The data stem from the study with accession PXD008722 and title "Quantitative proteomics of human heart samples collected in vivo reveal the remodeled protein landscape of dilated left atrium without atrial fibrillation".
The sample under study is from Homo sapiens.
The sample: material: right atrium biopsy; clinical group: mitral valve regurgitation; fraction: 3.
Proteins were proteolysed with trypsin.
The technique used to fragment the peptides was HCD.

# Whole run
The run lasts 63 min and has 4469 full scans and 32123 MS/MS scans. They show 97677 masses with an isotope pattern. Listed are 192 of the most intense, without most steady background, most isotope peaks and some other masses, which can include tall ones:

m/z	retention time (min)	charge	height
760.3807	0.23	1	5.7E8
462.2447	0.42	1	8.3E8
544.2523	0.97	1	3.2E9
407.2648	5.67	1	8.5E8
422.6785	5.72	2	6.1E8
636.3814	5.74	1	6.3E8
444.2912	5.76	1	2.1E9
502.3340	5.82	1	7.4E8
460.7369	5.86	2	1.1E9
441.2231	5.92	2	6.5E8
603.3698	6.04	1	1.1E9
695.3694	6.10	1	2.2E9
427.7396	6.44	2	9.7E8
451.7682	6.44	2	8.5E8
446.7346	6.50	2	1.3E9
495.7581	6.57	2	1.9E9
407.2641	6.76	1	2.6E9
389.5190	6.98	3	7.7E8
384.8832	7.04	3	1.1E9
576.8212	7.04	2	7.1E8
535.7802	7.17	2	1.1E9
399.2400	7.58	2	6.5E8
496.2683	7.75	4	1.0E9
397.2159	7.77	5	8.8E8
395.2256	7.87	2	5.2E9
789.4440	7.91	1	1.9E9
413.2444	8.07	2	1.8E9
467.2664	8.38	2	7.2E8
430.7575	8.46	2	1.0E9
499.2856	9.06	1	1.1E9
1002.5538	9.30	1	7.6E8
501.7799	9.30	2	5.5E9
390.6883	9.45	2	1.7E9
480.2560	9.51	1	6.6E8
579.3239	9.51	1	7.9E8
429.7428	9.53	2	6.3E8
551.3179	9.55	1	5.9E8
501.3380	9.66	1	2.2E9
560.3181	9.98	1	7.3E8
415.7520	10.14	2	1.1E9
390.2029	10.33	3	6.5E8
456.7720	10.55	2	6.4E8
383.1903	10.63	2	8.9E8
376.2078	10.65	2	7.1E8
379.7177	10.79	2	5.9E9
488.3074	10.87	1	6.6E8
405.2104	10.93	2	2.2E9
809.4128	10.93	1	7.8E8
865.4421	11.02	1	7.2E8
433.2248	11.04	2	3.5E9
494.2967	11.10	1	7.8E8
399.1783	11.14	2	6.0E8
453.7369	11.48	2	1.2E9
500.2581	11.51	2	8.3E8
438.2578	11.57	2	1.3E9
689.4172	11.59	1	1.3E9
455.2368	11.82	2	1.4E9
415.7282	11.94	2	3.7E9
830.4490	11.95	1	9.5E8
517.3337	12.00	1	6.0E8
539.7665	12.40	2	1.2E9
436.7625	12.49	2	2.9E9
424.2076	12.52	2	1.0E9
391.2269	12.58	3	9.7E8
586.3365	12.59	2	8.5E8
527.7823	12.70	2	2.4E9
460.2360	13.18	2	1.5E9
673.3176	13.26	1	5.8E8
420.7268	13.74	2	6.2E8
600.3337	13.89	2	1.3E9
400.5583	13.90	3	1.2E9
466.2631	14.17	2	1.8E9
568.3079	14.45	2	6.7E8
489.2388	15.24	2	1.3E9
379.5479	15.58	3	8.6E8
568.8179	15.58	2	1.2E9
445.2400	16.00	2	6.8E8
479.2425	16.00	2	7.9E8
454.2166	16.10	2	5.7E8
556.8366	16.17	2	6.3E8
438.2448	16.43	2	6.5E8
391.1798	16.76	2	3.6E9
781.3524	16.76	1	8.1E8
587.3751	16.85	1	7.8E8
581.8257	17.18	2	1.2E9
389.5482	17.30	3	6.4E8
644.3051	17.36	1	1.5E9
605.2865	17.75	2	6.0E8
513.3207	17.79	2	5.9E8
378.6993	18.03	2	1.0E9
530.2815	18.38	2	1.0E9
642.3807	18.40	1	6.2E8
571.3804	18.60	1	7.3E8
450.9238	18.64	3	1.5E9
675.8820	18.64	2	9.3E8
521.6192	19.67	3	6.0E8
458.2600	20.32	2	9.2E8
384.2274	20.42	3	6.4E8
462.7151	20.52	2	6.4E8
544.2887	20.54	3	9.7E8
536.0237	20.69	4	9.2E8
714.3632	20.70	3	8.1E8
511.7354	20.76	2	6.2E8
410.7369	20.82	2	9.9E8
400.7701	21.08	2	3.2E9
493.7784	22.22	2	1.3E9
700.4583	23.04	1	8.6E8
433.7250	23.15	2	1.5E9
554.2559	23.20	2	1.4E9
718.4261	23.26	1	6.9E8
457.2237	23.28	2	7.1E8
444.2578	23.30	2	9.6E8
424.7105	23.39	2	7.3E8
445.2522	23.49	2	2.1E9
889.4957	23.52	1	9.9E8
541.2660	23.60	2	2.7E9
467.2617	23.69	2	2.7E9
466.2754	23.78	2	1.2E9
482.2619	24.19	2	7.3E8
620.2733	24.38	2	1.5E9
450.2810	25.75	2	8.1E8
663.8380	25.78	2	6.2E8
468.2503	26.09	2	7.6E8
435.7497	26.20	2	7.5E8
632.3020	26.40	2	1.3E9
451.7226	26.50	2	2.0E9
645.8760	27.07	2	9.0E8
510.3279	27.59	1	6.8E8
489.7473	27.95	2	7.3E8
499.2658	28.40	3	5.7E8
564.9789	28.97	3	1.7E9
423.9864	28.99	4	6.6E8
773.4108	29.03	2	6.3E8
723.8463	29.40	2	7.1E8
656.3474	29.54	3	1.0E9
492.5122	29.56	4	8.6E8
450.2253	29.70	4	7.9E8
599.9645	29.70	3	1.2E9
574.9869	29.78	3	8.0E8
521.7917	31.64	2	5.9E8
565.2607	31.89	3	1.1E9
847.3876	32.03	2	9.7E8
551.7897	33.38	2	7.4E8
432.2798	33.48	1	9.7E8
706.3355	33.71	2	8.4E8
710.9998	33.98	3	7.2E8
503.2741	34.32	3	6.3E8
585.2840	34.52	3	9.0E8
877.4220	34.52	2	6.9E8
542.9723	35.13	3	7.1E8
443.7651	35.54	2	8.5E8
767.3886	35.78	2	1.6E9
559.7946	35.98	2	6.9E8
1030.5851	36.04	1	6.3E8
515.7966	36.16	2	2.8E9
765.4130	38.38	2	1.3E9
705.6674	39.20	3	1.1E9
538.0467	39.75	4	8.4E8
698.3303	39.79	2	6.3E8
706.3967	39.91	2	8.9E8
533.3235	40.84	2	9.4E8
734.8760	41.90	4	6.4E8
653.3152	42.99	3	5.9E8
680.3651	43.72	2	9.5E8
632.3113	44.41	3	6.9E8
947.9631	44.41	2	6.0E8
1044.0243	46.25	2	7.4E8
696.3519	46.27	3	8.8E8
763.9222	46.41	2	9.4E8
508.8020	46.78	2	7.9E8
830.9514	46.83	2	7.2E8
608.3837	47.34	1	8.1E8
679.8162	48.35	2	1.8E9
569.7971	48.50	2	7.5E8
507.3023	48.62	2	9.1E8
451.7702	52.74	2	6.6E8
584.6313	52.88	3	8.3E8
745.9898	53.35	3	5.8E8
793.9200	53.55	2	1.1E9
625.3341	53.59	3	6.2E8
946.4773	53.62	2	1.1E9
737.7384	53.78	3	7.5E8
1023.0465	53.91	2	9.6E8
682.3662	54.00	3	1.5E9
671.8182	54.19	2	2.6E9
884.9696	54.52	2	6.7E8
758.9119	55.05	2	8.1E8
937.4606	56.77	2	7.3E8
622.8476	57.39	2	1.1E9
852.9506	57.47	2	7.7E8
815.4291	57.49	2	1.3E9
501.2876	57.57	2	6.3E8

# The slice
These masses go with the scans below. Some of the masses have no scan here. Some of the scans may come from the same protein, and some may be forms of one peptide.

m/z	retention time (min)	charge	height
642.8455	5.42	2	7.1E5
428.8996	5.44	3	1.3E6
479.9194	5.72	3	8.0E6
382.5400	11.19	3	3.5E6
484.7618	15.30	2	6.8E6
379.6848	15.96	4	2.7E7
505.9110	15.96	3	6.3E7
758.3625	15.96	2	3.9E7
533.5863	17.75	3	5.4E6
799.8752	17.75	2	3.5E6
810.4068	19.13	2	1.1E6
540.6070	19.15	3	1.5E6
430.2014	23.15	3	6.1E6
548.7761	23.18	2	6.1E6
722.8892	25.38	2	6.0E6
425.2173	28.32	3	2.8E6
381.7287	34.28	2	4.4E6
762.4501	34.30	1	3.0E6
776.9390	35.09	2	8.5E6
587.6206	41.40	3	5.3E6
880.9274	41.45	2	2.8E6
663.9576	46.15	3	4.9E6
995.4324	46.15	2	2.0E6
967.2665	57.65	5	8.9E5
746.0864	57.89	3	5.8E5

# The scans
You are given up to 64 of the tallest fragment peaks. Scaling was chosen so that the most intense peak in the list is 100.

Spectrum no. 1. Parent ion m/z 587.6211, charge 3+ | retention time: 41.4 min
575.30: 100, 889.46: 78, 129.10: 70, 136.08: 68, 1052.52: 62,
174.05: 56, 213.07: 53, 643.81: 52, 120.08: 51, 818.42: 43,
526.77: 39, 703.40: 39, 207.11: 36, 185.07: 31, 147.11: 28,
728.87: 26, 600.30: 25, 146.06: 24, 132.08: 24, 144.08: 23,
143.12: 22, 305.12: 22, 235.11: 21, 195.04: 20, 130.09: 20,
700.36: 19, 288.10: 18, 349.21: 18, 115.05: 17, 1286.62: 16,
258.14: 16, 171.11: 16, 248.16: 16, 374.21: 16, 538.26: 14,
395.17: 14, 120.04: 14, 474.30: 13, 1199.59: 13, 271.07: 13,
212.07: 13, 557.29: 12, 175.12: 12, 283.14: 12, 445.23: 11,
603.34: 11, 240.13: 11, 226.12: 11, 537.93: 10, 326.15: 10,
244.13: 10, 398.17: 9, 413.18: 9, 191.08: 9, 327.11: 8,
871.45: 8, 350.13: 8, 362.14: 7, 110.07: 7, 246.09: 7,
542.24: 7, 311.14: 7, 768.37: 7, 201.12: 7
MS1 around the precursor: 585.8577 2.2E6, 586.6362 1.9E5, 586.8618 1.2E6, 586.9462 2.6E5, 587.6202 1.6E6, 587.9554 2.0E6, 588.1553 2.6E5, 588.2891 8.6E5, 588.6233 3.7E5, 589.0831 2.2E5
Fragment annotation: y1 +K at 147.11; y2 +T at 248.16; y3 +T at 349.21; y5 +PE at 575.30; y6 +K at 703.40; y7 +D at 818.42; y8 +A at 889.46; y8 2+ at 445.23; y9 +Y at 1052.52; y9 2+ at 526.77; y10 +F at 1199.59; y10 2+ at 600.30; y11 +S at 1286.62; y11 2+ at 643.81; y12 2+ +L at 700.36; y13 2+ +G at 728.87; b2 +NW(+3.99) at 305.12; b3 +G at 362.14; y1-H2O at 129.10; y1-NH3 at 130.09; y5-H2O at 557.29; y8-H2O at 871.45; b2-NH3 at 288.10; int(GL-CO) at 143.12; int(GL) at 171.11; int(LS) at 201.12; int(SF-CO) at 207.11; int(SF) at 235.11; int(GLS-H2O) at 240.13; int(DK) at 244.13; int(GLS) at 258.14; int(FY-CO) at 283.14; int(FY) at 311.14; int(YAD) at 350.13; int(SFY) at 398.17; immonium F at 120.08; immonium Y at 136.08
Shortlist: {"NW(+3.99)GLSFYADKPETTK": "fairly high, 90%"}
Source protein: Alpha-1-acid glycoprotein 2 (ORM2, P19652)

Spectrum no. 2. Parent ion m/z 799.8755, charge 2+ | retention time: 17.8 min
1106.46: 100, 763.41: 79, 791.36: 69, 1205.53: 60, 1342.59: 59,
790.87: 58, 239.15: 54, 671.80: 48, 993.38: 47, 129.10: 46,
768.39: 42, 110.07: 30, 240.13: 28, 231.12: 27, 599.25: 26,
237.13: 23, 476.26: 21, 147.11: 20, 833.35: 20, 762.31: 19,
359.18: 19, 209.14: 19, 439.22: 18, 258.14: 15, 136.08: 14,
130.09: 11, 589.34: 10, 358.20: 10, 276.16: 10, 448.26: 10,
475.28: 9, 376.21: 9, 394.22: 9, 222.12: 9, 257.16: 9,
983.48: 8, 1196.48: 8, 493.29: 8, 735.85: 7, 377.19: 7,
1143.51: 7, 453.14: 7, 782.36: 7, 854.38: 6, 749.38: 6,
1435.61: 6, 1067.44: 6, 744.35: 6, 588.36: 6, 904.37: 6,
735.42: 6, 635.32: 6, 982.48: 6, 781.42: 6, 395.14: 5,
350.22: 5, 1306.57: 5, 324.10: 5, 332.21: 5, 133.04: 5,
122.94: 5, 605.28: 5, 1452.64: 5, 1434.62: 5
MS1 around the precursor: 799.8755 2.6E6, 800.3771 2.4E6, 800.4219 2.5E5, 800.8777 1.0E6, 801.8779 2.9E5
Fragment annotation: y1 +K at 147.11; y2 +E at 276.16; y3 +Y at 439.22; y4 +C(+57.02) at 599.25; y5 +Y at 762.31; y6 +A at 833.35; y7 +C(+57.02) at 993.38; y8 +L at 1106.46; y9 +V at 1205.53; y10 +H at 1342.59; y10 2+ at 671.80; y11 2+ +K at 735.85; b2 +QK at 257.16; b3 +H at 394.22; b4 +V at 493.29; b11 at 1452.64; y1-H2O at 129.10; y1-NH3 at 130.09; y2-H2O at 258.14; b2-H2O at 239.15; b2-NH3 at 240.13; b3-H2O at 376.21; b3-NH3 at 377.19; b4-H2O at 475.28; b4-NH3 at 476.26; b5-H2O at 588.36; b5-NH3 at 589.34; b6-NH3 at 749.38; b8-H2O at 982.48; b8-NH3 at 983.48; b9-NH3 at 1143.51; b10-NH3 at 1306.57; b11-H2O at 1434.62; b11-NH3 at 1435.61; parent-H2O 2+ at 790.87; parent-NH3 2+ at 791.36; int(HV-CO) at 209.14; int(HV) at 237.13; int(YC(+57.02)) at 324.10; int(HVL) at 350.22; int(C(+57.02)AY) at 395.14; int(C(+57.02)YE) at 453.14; immonium H at 110.07; immonium C(cam) at 133.04; immonium Y at 136.08
Shortlist: {"QKHVLC(+57.02)AYC(+57.02)YEK": "high, 99%"}
Source protein: Large ribosomal subunit protein bL32m (MRPL32, Q9BYC8)

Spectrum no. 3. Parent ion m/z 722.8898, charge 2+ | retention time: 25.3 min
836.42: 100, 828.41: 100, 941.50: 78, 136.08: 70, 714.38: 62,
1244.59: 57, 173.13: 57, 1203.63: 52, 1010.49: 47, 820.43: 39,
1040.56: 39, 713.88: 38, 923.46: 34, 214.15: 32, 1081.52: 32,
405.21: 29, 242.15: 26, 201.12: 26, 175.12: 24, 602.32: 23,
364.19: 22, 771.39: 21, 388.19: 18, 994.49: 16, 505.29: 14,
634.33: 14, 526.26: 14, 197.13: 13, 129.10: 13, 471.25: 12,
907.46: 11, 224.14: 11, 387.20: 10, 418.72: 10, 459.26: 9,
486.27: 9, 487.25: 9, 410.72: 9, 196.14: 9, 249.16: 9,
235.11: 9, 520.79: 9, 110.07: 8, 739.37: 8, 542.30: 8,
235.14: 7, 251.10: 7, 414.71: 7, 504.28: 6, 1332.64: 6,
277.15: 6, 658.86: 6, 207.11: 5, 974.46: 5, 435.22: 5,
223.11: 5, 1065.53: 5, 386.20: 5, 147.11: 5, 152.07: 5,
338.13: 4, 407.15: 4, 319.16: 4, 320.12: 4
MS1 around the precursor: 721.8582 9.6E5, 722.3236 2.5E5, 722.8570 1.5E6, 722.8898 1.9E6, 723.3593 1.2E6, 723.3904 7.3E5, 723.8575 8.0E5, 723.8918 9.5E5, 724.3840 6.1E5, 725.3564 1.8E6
Fragment annotation: y1 +R at 175.12; y4 +AMK at 505.29; y5 +E at 634.33; y6 +H at 771.39; y6 2+ at 386.20; y7 +G at 828.41; y7 2+ at 414.71; y8 +L at 941.50; y8 2+ at 471.25; y9 +V at 1040.56; y9 2+ at 520.79; y10 +Y at 1203.63; y10 2+ at 602.32; y11 2+ +L at 658.86; b2 +QL at 242.15; b3 +Y at 405.21; b4 +V at 504.28; b2-H2O at 224.14; b3-H2O at 387.20; b3-NH3 at 388.19; b4-H2O at 486.27; b4-NH3 at 487.25; b8-NH3 at 923.46; b9-NH3 at 994.49; a2 at 214.15; parent-H2O 2+ at 713.88; parent-NH3 2+ at 714.38; int(LY-CO) at 249.16; int(LY) at 277.15; immonium H at 110.07; immonium Y at 136.08
Shortlist: {"QLYVLGHEAMKR": "high, 99%"}
Source protein: Ubiquitin-like modifier-activating enzyme 1 (UBA1, P22314)

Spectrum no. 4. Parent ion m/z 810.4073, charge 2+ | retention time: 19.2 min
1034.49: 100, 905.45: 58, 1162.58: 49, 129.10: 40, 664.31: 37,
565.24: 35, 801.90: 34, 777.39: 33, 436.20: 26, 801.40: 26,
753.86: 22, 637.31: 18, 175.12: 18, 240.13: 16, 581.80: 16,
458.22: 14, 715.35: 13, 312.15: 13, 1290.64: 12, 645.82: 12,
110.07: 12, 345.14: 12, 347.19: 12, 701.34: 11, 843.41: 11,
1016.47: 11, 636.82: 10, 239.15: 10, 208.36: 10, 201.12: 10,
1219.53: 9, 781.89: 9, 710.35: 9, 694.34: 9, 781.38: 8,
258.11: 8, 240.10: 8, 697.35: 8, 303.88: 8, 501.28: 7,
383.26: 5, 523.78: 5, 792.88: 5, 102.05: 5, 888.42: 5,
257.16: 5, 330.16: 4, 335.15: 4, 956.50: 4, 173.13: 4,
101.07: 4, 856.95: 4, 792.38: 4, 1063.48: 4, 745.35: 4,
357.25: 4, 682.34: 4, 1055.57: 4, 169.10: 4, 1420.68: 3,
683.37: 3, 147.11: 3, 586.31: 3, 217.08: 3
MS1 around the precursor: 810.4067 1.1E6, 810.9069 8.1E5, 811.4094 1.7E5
Fragment annotation: y1 +R at 175.12; y2 +C(+57.02) at 335.15; y3 +T at 436.20; y4 +E at 565.24; y5 +V at 664.31; y6 +L at 777.39; y7 +Q at 905.45; y8 +E at 1034.49; y9 +K at 1162.58; y9 2+ at 581.80; y10 +Q at 1290.64; y10 2+ at 645.82; y11 2+ +E at 710.35; y12 2+ +S at 753.86; b2 +LS at 201.12; b3 +E at 330.16; b4 +Q at 458.22; b5 +K at 586.31; b6 +E at 715.35; b7 +Q at 843.41; b8 +L at 956.50; b9 +V at 1055.57; y7-NH3 at 888.42; y8-H2O at 1016.47; y10-H2O 2+ at 636.82; y10-NH3 2+ at 637.31; y11-H2O 2+ at 701.34; y12-NH3 2+ at 745.35; b3-H2O at 312.15; b6-H2O at 697.35; a2 at 173.13; parent-H2O 2+ at 801.40; parent-NH3 2+ at 801.90; int(SE) at 217.08; int(EQ-H2O) at 240.10; int(QK) at 257.16; int(EQ) at 258.11; int(SEQ) at 345.14; immonium Q at 101.07; immonium E at 102.05
Shortlist: {"LSEQKEQLVETC(+57.02)R": "high, 99%"}
Source protein: Alpha-catulin (CTNNAL1, Q9UBT7)

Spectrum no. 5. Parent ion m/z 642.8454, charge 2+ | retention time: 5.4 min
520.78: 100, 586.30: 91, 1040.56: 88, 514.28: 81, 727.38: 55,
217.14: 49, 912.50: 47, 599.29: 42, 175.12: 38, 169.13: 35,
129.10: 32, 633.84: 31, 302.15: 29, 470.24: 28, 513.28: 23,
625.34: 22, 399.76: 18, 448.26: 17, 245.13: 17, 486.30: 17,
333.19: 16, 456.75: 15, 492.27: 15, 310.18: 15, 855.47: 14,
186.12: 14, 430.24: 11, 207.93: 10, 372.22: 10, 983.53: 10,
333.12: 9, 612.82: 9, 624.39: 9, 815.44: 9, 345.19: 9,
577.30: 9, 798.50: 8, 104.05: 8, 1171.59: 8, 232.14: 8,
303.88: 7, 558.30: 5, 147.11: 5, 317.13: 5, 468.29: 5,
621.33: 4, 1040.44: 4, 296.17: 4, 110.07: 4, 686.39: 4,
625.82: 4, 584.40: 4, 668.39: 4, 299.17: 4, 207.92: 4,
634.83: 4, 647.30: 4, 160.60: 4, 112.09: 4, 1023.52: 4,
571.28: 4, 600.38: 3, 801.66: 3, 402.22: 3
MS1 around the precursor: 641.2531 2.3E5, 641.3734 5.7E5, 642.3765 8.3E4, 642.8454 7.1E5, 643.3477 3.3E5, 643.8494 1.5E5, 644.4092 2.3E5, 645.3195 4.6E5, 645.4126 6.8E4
Fragment annotation: y1 +R at 175.12; y2 +G at 232.14; y3 +T at 333.19; y4 +H at 470.24; y5 +E at 599.29; y6 +K at 727.38; y7 +K at 855.47; y8 +G at 912.50; y8 2+ at 456.75; y9 +A at 983.53; y9 2+ at 492.27; y10 +G at 1040.56; y10 2+ at 520.78; y11 +M at 1171.59; y11 2+ at 586.30; b2 +LM at 245.13; b3 +G at 302.15; b6 +AGK at 558.30; b7 +K at 686.39; b8 +E at 815.44; y10-NH3 at 1023.52; y11-H2O 2+ at 577.30; b7-H2O at 668.39; a2 at 217.14; parent-H2O 2+ at 633.84; int(GK) at 186.12; int(MGAG) at 317.13; immonium M at 104.05; immonium H at 110.07; immonium R-NH3 at 112.09
Shortlist: {"LMGAGKKEHTGR": "high, 99%"}
Source protein: Small acidic protein (SMAP, O00193)

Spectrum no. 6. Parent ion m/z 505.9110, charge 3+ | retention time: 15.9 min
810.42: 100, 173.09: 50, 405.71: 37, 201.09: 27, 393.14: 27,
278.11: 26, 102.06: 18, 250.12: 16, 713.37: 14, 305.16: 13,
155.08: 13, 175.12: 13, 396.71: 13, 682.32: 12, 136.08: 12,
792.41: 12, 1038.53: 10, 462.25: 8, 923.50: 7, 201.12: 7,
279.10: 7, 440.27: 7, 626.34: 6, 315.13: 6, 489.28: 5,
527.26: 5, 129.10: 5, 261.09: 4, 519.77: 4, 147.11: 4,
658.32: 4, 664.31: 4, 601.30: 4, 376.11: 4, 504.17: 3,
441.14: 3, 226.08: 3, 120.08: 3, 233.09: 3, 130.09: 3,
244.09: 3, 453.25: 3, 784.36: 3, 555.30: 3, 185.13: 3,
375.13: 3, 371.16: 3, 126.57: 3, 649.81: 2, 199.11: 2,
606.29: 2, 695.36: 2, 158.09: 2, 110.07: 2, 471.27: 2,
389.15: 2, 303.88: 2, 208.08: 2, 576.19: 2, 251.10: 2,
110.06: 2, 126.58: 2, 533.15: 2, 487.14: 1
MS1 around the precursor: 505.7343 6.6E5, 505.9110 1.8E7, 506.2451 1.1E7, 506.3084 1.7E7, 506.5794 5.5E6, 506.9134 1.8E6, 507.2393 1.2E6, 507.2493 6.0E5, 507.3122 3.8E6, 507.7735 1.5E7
Fragment annotation: y1 +K at 147.11; y3 +RH at 440.27; y4 +D at 555.30; y5 +A at 626.34; y6 +S at 713.37; y7 +P at 810.42; y7 2+ at 405.71; y8 +I at 923.50; y8 2+ at 462.25; y9 +D at 1038.53; y9 2+ at 519.77; y10 2+ +Y at 601.30; y11 2+ +N at 658.32; b2 +AE at 201.09; b3 +N at 315.13; y1-H2O at 129.10; y1-NH3 at 130.09; y5-NH3 2+ at 305.16; y6-H2O at 695.36; y7-H2O at 792.41; y7-H2O 2+ at 396.71; y8-H2O 2+ at 453.25; y11-NH3 2+ at 649.81; b5-NH3 at 576.19; a2 at 173.09; int(EN-H2O) at 226.08; int(EN) at 244.09; int(NY-CO) at 250.12; int(YD-CO) at 251.10; int(NY) at 278.11; int(YD) at 279.10; int(PSAD) at 371.16; int(NYD) at 393.14; int(PSADR) at 527.26; int(PSADRH) at 664.31; immonium E at 102.06; immonium H at 110.07; immonium Y at 136.08
Shortlist: {"AENYDIPSADRHK": "high, 99%"}
Source protein: Ubiquitin-like modifier-activating enzyme 1 (UBA1, P22314)

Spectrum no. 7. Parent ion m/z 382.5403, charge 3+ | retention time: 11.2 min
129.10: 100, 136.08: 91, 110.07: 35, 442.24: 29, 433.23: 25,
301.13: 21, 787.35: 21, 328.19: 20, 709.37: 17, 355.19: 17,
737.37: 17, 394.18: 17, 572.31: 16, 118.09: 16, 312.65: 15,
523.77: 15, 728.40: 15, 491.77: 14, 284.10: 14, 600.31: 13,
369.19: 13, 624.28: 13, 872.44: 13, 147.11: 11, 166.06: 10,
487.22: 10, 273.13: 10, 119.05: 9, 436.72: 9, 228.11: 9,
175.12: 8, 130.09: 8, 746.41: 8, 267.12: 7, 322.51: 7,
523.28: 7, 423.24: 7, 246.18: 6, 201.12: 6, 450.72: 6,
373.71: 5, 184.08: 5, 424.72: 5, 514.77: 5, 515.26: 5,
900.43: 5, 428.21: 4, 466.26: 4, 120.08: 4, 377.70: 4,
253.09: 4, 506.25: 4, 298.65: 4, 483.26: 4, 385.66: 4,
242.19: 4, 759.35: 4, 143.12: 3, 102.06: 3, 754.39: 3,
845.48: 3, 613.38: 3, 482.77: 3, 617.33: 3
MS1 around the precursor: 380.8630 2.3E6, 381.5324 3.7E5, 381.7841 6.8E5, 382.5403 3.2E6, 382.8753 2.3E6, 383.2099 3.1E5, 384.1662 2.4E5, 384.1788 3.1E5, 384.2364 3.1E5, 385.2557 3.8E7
Fragment annotation: y1 +V at 118.09; y2 +K at 246.18; y7 at 845.48; y7 2+ at 423.24; y8 2+ +H at 491.77; y8 3+ at 328.19; b2 +YH at 301.13; b6 at 787.35; b6 2+ at 394.18; b7 +L at 900.43; b7 2+ at 450.72; b8 2+ +K at 514.77; y8-H2O 2+ at 482.77; y8-NH3 2+ at 483.26; b6-NH3 2+ at 385.66; b8-NH3 2+ at 506.25; a2 at 273.13; a6 at 759.35; a7 at 872.44; int(DRTN) at 487.22; immonium H at 110.07; immonium Y at 136.08
Shortlist: {"YHDRTNLKV": "high, 99%"}
Source protein: Large ribosomal subunit protein bL35m (MRPL35, Q9NZE8)

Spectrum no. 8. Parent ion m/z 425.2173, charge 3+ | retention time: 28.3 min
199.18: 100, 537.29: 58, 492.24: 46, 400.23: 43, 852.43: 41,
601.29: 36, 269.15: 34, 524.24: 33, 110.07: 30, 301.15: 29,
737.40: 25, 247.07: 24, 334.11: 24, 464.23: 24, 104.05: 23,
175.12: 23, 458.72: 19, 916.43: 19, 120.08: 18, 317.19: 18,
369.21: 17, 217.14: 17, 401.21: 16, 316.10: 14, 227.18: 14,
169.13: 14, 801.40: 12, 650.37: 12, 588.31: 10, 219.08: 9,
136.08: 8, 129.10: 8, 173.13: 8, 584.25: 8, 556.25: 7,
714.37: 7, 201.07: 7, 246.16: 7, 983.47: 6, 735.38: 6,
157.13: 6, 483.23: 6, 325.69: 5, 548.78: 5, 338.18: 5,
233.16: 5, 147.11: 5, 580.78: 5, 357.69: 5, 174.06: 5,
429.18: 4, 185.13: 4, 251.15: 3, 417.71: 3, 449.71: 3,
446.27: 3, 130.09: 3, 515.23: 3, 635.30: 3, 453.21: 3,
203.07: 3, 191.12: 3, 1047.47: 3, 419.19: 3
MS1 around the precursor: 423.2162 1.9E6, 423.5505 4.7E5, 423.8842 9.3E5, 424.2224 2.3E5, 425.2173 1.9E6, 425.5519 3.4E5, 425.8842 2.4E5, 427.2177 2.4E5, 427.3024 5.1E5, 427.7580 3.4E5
Fragment annotation: y1 +R at 175.12; y2 +A at 246.16; y3 +A at 317.19; y4 +M(+15.99) at 464.23; y5 +H at 601.29; y5 2+ at 301.15; y6 +L at 714.37; y6 2+ at 357.69; y7 +S at 801.40; y7 2+ at 401.21; y8 +D at 916.43; y8 2+ at 458.72; y9 +M at 1047.47; y9 2+ at 524.24; y10 2+ +I at 580.78; b2 +LI at 227.18; y4-CH4SO at 400.23; y5-CH4SO at 537.29; y5-CH4SO 2+ at 269.15; y6-CH4SO at 650.37; y6-CH4SO 2+ at 325.69; y7-CH4SO at 737.40; y7-CH4SO 2+ at 369.21; y8-CH4SO at 852.43; y8-H2O 2+ at 449.71; y9-CH4SO at 983.47; y9-CH4SO 2+ at 492.24; y9-H2O 2+ at 515.23; y10-CH4SO 2+ at 548.78; a2 at 199.18; int(DS) at 203.07; int(M(+15.99)A) at 219.08; int(MD) at 247.07; int(LH) at 251.15; int(MDS-H2O) at 316.10; int(MDS) at 334.11; int(SLH) at 338.18; int(DSLH) at 453.21; immonium M at 104.05; immonium H at 110.07
Shortlist: {"LIMDSLHM(+15.99)AAR": "high, 99%"}
Source protein: Mitofusin-2 (MFN2, O95140)

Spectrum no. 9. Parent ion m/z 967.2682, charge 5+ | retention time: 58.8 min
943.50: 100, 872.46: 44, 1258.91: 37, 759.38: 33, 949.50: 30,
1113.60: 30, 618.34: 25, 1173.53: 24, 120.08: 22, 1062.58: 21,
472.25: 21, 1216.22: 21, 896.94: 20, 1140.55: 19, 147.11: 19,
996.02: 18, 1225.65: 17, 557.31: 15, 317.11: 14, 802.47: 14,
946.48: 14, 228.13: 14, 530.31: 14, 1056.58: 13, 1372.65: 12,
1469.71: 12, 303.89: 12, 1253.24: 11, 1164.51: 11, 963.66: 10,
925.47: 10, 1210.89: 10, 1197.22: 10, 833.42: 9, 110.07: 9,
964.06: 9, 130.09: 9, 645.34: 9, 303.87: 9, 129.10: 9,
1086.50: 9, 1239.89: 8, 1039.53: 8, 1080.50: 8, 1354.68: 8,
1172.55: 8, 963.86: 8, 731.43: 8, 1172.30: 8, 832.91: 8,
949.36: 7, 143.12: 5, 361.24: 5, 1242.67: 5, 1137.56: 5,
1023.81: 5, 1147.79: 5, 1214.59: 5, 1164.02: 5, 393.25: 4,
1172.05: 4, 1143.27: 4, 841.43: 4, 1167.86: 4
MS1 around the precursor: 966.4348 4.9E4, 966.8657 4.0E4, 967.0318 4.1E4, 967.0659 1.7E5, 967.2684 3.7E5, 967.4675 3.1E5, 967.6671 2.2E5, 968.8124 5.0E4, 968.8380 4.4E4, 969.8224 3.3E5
Fragment annotation: no ion series assigned
Shortlist: none found

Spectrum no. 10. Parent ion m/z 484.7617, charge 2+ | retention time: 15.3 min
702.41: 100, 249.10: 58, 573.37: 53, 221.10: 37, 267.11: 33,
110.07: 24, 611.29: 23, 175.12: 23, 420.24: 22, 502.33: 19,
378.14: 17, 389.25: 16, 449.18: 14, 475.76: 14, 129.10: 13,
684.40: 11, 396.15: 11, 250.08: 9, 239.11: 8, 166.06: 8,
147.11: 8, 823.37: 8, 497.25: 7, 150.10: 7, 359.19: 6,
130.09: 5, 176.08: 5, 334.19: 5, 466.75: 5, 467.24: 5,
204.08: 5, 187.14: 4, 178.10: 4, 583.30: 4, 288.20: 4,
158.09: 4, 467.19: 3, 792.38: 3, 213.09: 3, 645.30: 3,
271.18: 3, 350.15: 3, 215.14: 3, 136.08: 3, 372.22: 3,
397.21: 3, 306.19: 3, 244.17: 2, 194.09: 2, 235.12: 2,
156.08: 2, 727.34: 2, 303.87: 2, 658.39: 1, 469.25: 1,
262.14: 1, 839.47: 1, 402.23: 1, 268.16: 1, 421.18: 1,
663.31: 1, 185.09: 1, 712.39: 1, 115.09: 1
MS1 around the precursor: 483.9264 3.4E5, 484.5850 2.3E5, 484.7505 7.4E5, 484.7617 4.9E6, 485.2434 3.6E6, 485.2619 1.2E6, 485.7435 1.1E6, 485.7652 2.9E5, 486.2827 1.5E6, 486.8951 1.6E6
Fragment annotation: y1 +R at 175.12; y2 +I at 288.20; y3 +T at 389.25; y4 +L at 502.33; y5 +A at 573.37; y6 +E at 702.41; y7 +H at 839.47; y7 2+ at 420.24; b2 +EH at 267.11; b3 +E at 396.15; b4 +A at 467.19; y1-NH3 at 158.09; y2-NH3 at 271.18; y3-NH3 at 372.22; y6-H2O at 684.40; b2-H2O at 249.10; b3-H2O at 378.14; b4-H2O at 449.18; b6-H2O at 663.31; a2 at 239.11; parent-H2O 2+ at 475.76; int(LT-CO) at 187.14; int(LT) at 215.14; immonium H at 110.07
Shortlist: {"EHEALTIR": "high, 99%"}
Source protein: Sodium channel protein type 5 subunit alpha (SCN5A, Q14524)

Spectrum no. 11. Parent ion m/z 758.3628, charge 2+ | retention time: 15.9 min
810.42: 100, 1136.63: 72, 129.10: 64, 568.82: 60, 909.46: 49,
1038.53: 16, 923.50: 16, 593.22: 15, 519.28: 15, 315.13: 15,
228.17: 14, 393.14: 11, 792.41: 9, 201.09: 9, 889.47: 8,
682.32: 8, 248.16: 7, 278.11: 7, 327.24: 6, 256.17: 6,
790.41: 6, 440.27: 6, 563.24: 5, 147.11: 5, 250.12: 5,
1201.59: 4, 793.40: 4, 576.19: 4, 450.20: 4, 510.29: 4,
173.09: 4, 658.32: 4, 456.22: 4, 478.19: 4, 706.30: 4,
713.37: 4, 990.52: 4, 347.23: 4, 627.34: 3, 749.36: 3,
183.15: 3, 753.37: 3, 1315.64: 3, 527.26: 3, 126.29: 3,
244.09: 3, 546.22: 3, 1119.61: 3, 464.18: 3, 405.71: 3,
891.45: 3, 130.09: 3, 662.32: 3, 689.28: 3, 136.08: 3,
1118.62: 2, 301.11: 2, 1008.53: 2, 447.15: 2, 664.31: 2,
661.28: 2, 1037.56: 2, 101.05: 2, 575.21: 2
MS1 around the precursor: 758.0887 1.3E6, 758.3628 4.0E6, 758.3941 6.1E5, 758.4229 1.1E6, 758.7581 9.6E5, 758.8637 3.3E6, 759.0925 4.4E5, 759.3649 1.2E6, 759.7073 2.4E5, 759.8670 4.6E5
The same neutral mass as scan 6, in a different charge state and at about the same time. Recurring here: that scan's y1, y3, y6, y7, y7 2+, y8, y9 and y11 2+.
Fragment annotation: y1 +K at 147.11; y3 +RH at 440.27; y6 +SAD at 713.37; y7 +P at 810.42; y7 2+ at 405.71; y8 +I at 923.50; y9 +D at 1038.53; y10 +Y at 1201.59; y11 +N at 1315.64; y11 2+ at 658.32; b2 +AE at 201.09; b3 +N at 315.13; b4 +Y at 478.19; b5 +D at 593.22; b6 +I at 706.30; y1-H2O at 129.10; y1-NH3 at 130.09; y7-H2O at 792.41; y7-NH3 at 793.40; b5-H2O at 575.21; b5-NH3 at 576.19; b6-NH3 at 689.28; a2 at 173.09; a4 at 450.20; parent-H2O 2+ at 749.36; int(NYD) at 393.14; int(PSADR) at 527.26; int(PSADRH) at 664.31; immonium Y at 136.08
Shortlist: {"AENYDIPSADRHK": "high, 99%"}
Source protein: Ubiquitin-like modifier-activating enzyme 1 (UBA1, P22314)

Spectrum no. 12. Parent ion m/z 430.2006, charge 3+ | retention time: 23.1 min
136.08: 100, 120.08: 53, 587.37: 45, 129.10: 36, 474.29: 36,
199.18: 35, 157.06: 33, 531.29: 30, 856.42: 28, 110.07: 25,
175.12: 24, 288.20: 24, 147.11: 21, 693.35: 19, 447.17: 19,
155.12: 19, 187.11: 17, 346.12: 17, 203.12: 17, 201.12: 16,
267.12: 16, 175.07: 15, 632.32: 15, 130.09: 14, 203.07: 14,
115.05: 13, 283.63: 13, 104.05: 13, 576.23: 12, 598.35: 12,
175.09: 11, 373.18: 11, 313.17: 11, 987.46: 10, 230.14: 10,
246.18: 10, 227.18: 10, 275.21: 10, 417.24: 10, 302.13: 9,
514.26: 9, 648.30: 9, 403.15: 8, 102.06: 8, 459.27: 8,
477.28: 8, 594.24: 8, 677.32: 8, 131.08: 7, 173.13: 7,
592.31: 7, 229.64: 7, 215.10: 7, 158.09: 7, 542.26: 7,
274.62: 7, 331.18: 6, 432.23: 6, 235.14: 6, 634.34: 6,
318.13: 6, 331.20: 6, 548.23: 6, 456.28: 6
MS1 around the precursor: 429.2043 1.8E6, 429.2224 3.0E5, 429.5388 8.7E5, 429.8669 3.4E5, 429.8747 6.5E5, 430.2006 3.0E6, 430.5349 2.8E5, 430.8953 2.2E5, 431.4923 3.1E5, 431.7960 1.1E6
Fragment annotation: y1 +K at 147.11; y2 +K at 275.21; y3 +W(+15.99) at 477.28; y4 +D at 592.31; y5 +T at 693.35; y6 +Y at 856.42; y7 +M at 987.46; b2 +SD at 203.07; b3 +V at 302.13; y1-H2O at 129.10; y1-NH3 at 130.09; y3-H2O at 459.27; a2 at 175.07; immonium M at 104.05; immonium Y at 136.08
Shortlist: {"SDVMYTDW(+15.99)KK": "fairly high, 90%"}
Source protein: Alpha-1-acid glycoprotein 2 (ORM2, P19652)

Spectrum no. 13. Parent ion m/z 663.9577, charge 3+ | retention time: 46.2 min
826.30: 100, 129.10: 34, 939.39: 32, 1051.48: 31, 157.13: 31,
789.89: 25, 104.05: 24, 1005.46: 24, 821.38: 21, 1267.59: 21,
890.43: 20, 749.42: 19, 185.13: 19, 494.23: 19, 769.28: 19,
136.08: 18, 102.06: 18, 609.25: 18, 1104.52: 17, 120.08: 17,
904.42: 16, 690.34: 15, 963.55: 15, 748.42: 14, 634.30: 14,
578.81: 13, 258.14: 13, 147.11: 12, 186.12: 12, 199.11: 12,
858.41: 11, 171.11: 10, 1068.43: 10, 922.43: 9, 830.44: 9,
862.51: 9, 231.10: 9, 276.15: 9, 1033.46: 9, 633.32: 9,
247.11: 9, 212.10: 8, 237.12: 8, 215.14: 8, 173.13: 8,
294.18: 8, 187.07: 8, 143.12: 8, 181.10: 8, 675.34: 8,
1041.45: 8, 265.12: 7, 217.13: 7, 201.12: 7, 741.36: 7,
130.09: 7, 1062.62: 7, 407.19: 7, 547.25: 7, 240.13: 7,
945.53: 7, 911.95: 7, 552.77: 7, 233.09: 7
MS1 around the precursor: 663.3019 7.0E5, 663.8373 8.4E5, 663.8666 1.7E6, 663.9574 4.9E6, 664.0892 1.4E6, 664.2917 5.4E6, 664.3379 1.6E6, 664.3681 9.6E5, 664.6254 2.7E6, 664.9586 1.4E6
Fragment annotation: y1 +K at 147.11; y2 +E at 276.15; y3 +M at 407.19; y4 +S at 494.23; y5 +D at 609.25; y6 +C(+57.02) at 769.28; y7 +G at 826.30; y8 +L at 939.39; y9 +E at 1068.43; b2 +KE at 258.14; b5 +FLD at 633.32; b6 +G at 690.34; b7 +M at 821.38; b8 +T at 922.43; b9 +E at 1051.48; y1-H2O at 129.10; y1-NH3 at 130.09; b2-H2O at 240.13; b8-H2O at 904.42; b9-H2O at 1033.46; int(LG-CO) at 143.12; int(LG) at 171.11; int(TE) at 231.10; int(MT) at 233.09; immonium E at 102.06; immonium M at 104.05; immonium F at 120.08
Shortlist: {"KEFLDGMTELGC(+57.02)DSMEK": "high, 99%"}
Source protein: DCN1-like protein 2 (DCUN1D2, Q6PH85)

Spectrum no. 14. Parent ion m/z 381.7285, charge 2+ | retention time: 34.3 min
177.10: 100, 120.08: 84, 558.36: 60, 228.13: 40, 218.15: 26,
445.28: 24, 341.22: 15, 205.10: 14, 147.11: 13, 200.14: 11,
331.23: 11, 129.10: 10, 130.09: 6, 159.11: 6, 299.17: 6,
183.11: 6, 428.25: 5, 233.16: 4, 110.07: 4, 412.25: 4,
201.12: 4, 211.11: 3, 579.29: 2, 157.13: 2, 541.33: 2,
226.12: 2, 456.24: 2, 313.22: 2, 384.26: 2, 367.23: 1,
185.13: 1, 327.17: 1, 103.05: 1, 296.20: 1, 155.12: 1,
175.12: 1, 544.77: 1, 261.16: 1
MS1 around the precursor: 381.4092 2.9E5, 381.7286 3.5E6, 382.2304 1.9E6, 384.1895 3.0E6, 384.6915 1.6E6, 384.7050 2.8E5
Fragment annotation: y1 +K at 147.11; y2 +A at 218.15; y3 +I at 331.23; y4 +N at 445.28; y5 +L at 558.36; b2 +GF at 205.10; y1-H2O at 129.10; y1-NH3 at 130.09; y2-H2O at 200.14; y2-NH3 at 201.12; y3-H2O at 313.22; y4-NH3 at 428.25; y5-NH3 at 541.33; a2 at 177.10; int(IA-CO) at 157.13; int(IA) at 185.13; int(LN) at 228.13; int(FL-CO) at 233.16; int(FL) at 261.16; int(NIA) at 299.17; int(LNI) at 341.22; int(LNIA) at 412.25; immonium F at 120.08
Shortlist: {"GFLNIAK": "high, 99%"}
Source protein: Serine/threonine-protein kinase TNNI3K (TNNI3K, Q59H18)

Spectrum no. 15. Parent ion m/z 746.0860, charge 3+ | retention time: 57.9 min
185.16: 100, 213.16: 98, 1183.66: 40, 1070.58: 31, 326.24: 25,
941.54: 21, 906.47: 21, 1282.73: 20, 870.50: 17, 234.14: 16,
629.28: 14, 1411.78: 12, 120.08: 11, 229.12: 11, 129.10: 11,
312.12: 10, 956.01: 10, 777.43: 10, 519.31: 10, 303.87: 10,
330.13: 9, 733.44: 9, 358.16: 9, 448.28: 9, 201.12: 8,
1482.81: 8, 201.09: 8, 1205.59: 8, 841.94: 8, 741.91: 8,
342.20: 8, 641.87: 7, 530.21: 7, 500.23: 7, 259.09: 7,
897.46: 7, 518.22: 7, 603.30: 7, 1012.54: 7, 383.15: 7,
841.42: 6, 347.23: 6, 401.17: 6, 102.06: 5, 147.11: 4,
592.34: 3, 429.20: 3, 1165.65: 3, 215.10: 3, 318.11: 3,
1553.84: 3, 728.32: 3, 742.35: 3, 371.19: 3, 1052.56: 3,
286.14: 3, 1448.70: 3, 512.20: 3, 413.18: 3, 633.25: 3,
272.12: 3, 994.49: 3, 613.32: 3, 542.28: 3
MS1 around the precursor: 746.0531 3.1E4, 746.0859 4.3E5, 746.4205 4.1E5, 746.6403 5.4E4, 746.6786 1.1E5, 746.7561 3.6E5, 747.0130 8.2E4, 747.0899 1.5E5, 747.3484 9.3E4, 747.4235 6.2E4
Fragment annotation: y1 +K at 147.11; y2 +S at 234.14; y3 +L at 347.23; y4 +T at 448.28; y5 +A at 519.31; y7 +TI at 733.44; y8 +H at 870.50; y9 +A at 941.54; y10 +E at 1070.58; y11 +L at 1183.66; y11 2+ at 592.34; y12 +V at 1282.73; y12 2+ at 641.87; y13 +E at 1411.78; y14 +A at 1482.81; y14 2+ at 741.91; y15 +A at 1553.84; y15 2+ at 777.43; y16 2+ +E at 841.94; y17 2+ +E at 906.47; y18 2+ +V at 956.01; y19 2+ +I at 1012.54; b2 +IV at 213.16; b3 +I at 326.24; y1-H2O at 129.10; y10-H2O at 1052.56; y11-H2O at 1165.65; y17-H2O 2+ at 897.46; a2 at 185.16; int(EA) at 201.09; int(LS) at 201.12; int(VE) at 229.12; int(EE) at 259.09; int(EAA) at 272.12; int(EEA-H2O) at 312.12; int(EEA) at 330.13; int(IVE) at 342.20; int(VEE) at 358.16; int(AAEV) at 371.19; int(EEAA) at 401.17; int(VEEA) at 429.20; immonium E at 102.06
Shortlist: {"IVIVEEAAEVLEAHTIATLSK": "high, 99%"}
Source protein: NFX1-type zinc finger-containing protein 1 (ZNFX1, Q9P2E3)

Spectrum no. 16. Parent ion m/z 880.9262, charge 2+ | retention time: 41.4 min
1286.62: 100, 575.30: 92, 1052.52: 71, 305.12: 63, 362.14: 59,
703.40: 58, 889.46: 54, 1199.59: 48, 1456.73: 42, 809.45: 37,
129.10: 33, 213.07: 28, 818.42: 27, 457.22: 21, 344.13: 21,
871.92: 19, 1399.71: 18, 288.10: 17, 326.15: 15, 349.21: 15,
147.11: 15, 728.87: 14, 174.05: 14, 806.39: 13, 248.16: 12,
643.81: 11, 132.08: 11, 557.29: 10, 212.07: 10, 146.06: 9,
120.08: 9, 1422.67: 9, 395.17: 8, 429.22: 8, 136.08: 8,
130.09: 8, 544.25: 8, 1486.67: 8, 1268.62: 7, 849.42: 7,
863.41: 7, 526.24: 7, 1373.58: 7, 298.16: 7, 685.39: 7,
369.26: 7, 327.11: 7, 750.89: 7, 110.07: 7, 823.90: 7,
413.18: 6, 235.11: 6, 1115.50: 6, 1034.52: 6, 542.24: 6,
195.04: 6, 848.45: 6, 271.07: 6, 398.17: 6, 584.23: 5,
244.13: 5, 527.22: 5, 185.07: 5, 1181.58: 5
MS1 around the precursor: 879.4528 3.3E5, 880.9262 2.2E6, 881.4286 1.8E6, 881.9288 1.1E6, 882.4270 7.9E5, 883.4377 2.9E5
The same neutral mass as scan 1, in a different charge state and at about the same time. Recurring here: that scan's y6, y7, y8, y9, y10, y11, y11 2+ and y13 2+.
Fragment annotation: y1 +K at 147.11; y2 +T at 248.16; y3 +T at 349.21; y5 +PE at 575.30; y6 +K at 703.40; y7 +D at 818.42; y8 +A at 889.46; y9 +Y at 1052.52; y10 +F at 1199.59; y11 +S at 1286.62; y11 2+ at 643.81; y12 +L at 1399.71; y13 +G at 1456.73; y13 2+ at 728.87; b2 +NW(+3.99) at 305.12; b3 +G at 362.14; y1-H2O at 129.10; y1-NH3 at 130.09; y5-H2O at 557.29; y6-H2O at 685.39; y9-H2O at 1034.52; y10-H2O at 1181.58; y11-H2O at 1268.62; b2-NH3 at 288.10; b3-H2O at 344.13; b4-H2O at 457.22; b5-H2O at 544.25; parent-H2O 2+ at 871.92; int(SF) at 235.11; int(DK) at 244.13; int(SFY) at 398.17; immonium F at 120.08; immonium Y at 136.08
Shortlist: {"NW(+3.99)GLSFYADKPETTK": "fairly high, 90%"}
Source protein: Alpha-1-acid glycoprotein 2 (ORM2, P19652)

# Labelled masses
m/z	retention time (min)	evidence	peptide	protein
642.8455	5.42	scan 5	LMGAGKKEHTGR	SMAP
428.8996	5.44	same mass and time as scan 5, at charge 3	LMGAGKKEHTGR	SMAP
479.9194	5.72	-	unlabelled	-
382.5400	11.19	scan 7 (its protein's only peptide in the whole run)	YHDRTNLKV	MRPL35 (rests on one peptide)
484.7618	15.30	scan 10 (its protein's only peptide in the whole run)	EHEALTIR	SCN5A (rests on one peptide)
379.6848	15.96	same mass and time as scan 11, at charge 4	AENYDIPSADRHK	UBA1
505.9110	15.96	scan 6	AENYDIPSADRHK	UBA1
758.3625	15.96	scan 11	AENYDIPSADRHK	UBA1
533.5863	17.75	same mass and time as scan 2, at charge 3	QKHVLC(+57.02)AYC(+57.02)YEK	MRPL32
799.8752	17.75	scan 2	QKHVLC(+57.02)AYC(+57.02)YEK	MRPL32
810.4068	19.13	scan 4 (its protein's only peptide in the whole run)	LSEQKEQLVETC(+57.02)R	CTNNAL1 (rests on one peptide)
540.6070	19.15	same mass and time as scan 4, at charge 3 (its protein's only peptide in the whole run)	LSEQKEQLVETC(+57.02)R	CTNNAL1 (rests on one peptide)
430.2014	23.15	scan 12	SDVMYTDW(+15.99)KK	ORM2
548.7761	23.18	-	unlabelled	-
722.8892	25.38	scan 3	QLYVLGHEAMKR	UBA1
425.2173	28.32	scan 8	LIMDSLHM(+15.99)AAR	MFN2
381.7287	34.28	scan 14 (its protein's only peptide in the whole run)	GFLNIAK	TNNI3K (rests on one peptide)
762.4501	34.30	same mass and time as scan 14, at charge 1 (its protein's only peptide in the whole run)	GFLNIAK	TNNI3K (rests on one peptide)
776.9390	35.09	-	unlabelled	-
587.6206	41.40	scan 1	NW(+3.99)GLSFYADKPETTK	ORM2
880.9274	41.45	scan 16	NW(+3.99)GLSFYADKPETTK	ORM2
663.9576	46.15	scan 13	KEFLDGMTELGC(+57.02)DSMEK	DCUN1D2
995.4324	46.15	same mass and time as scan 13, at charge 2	KEFLDGMTELGC(+57.02)DSMEK	DCUN1D2
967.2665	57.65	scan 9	unlabelled	-
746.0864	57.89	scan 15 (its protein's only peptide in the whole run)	IVIVEEAAEVLEAHTIATLSK	ZNFX1 (rests on one peptide)

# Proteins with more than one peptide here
- Scans 1, 12 and 16: 2 peptides of Alpha-1-acid glycoprotein 2 (ORM2, P19652). These scans cover residues 139-153 and 171-180 of its 201 residues.
- Scans 3, 6 and 11: 2 peptides of Ubiquitin-like modifier-activating enzyme 1 (UBA1, P22314). These scans cover residues 58-69 and 870-882 of its 1058 residues.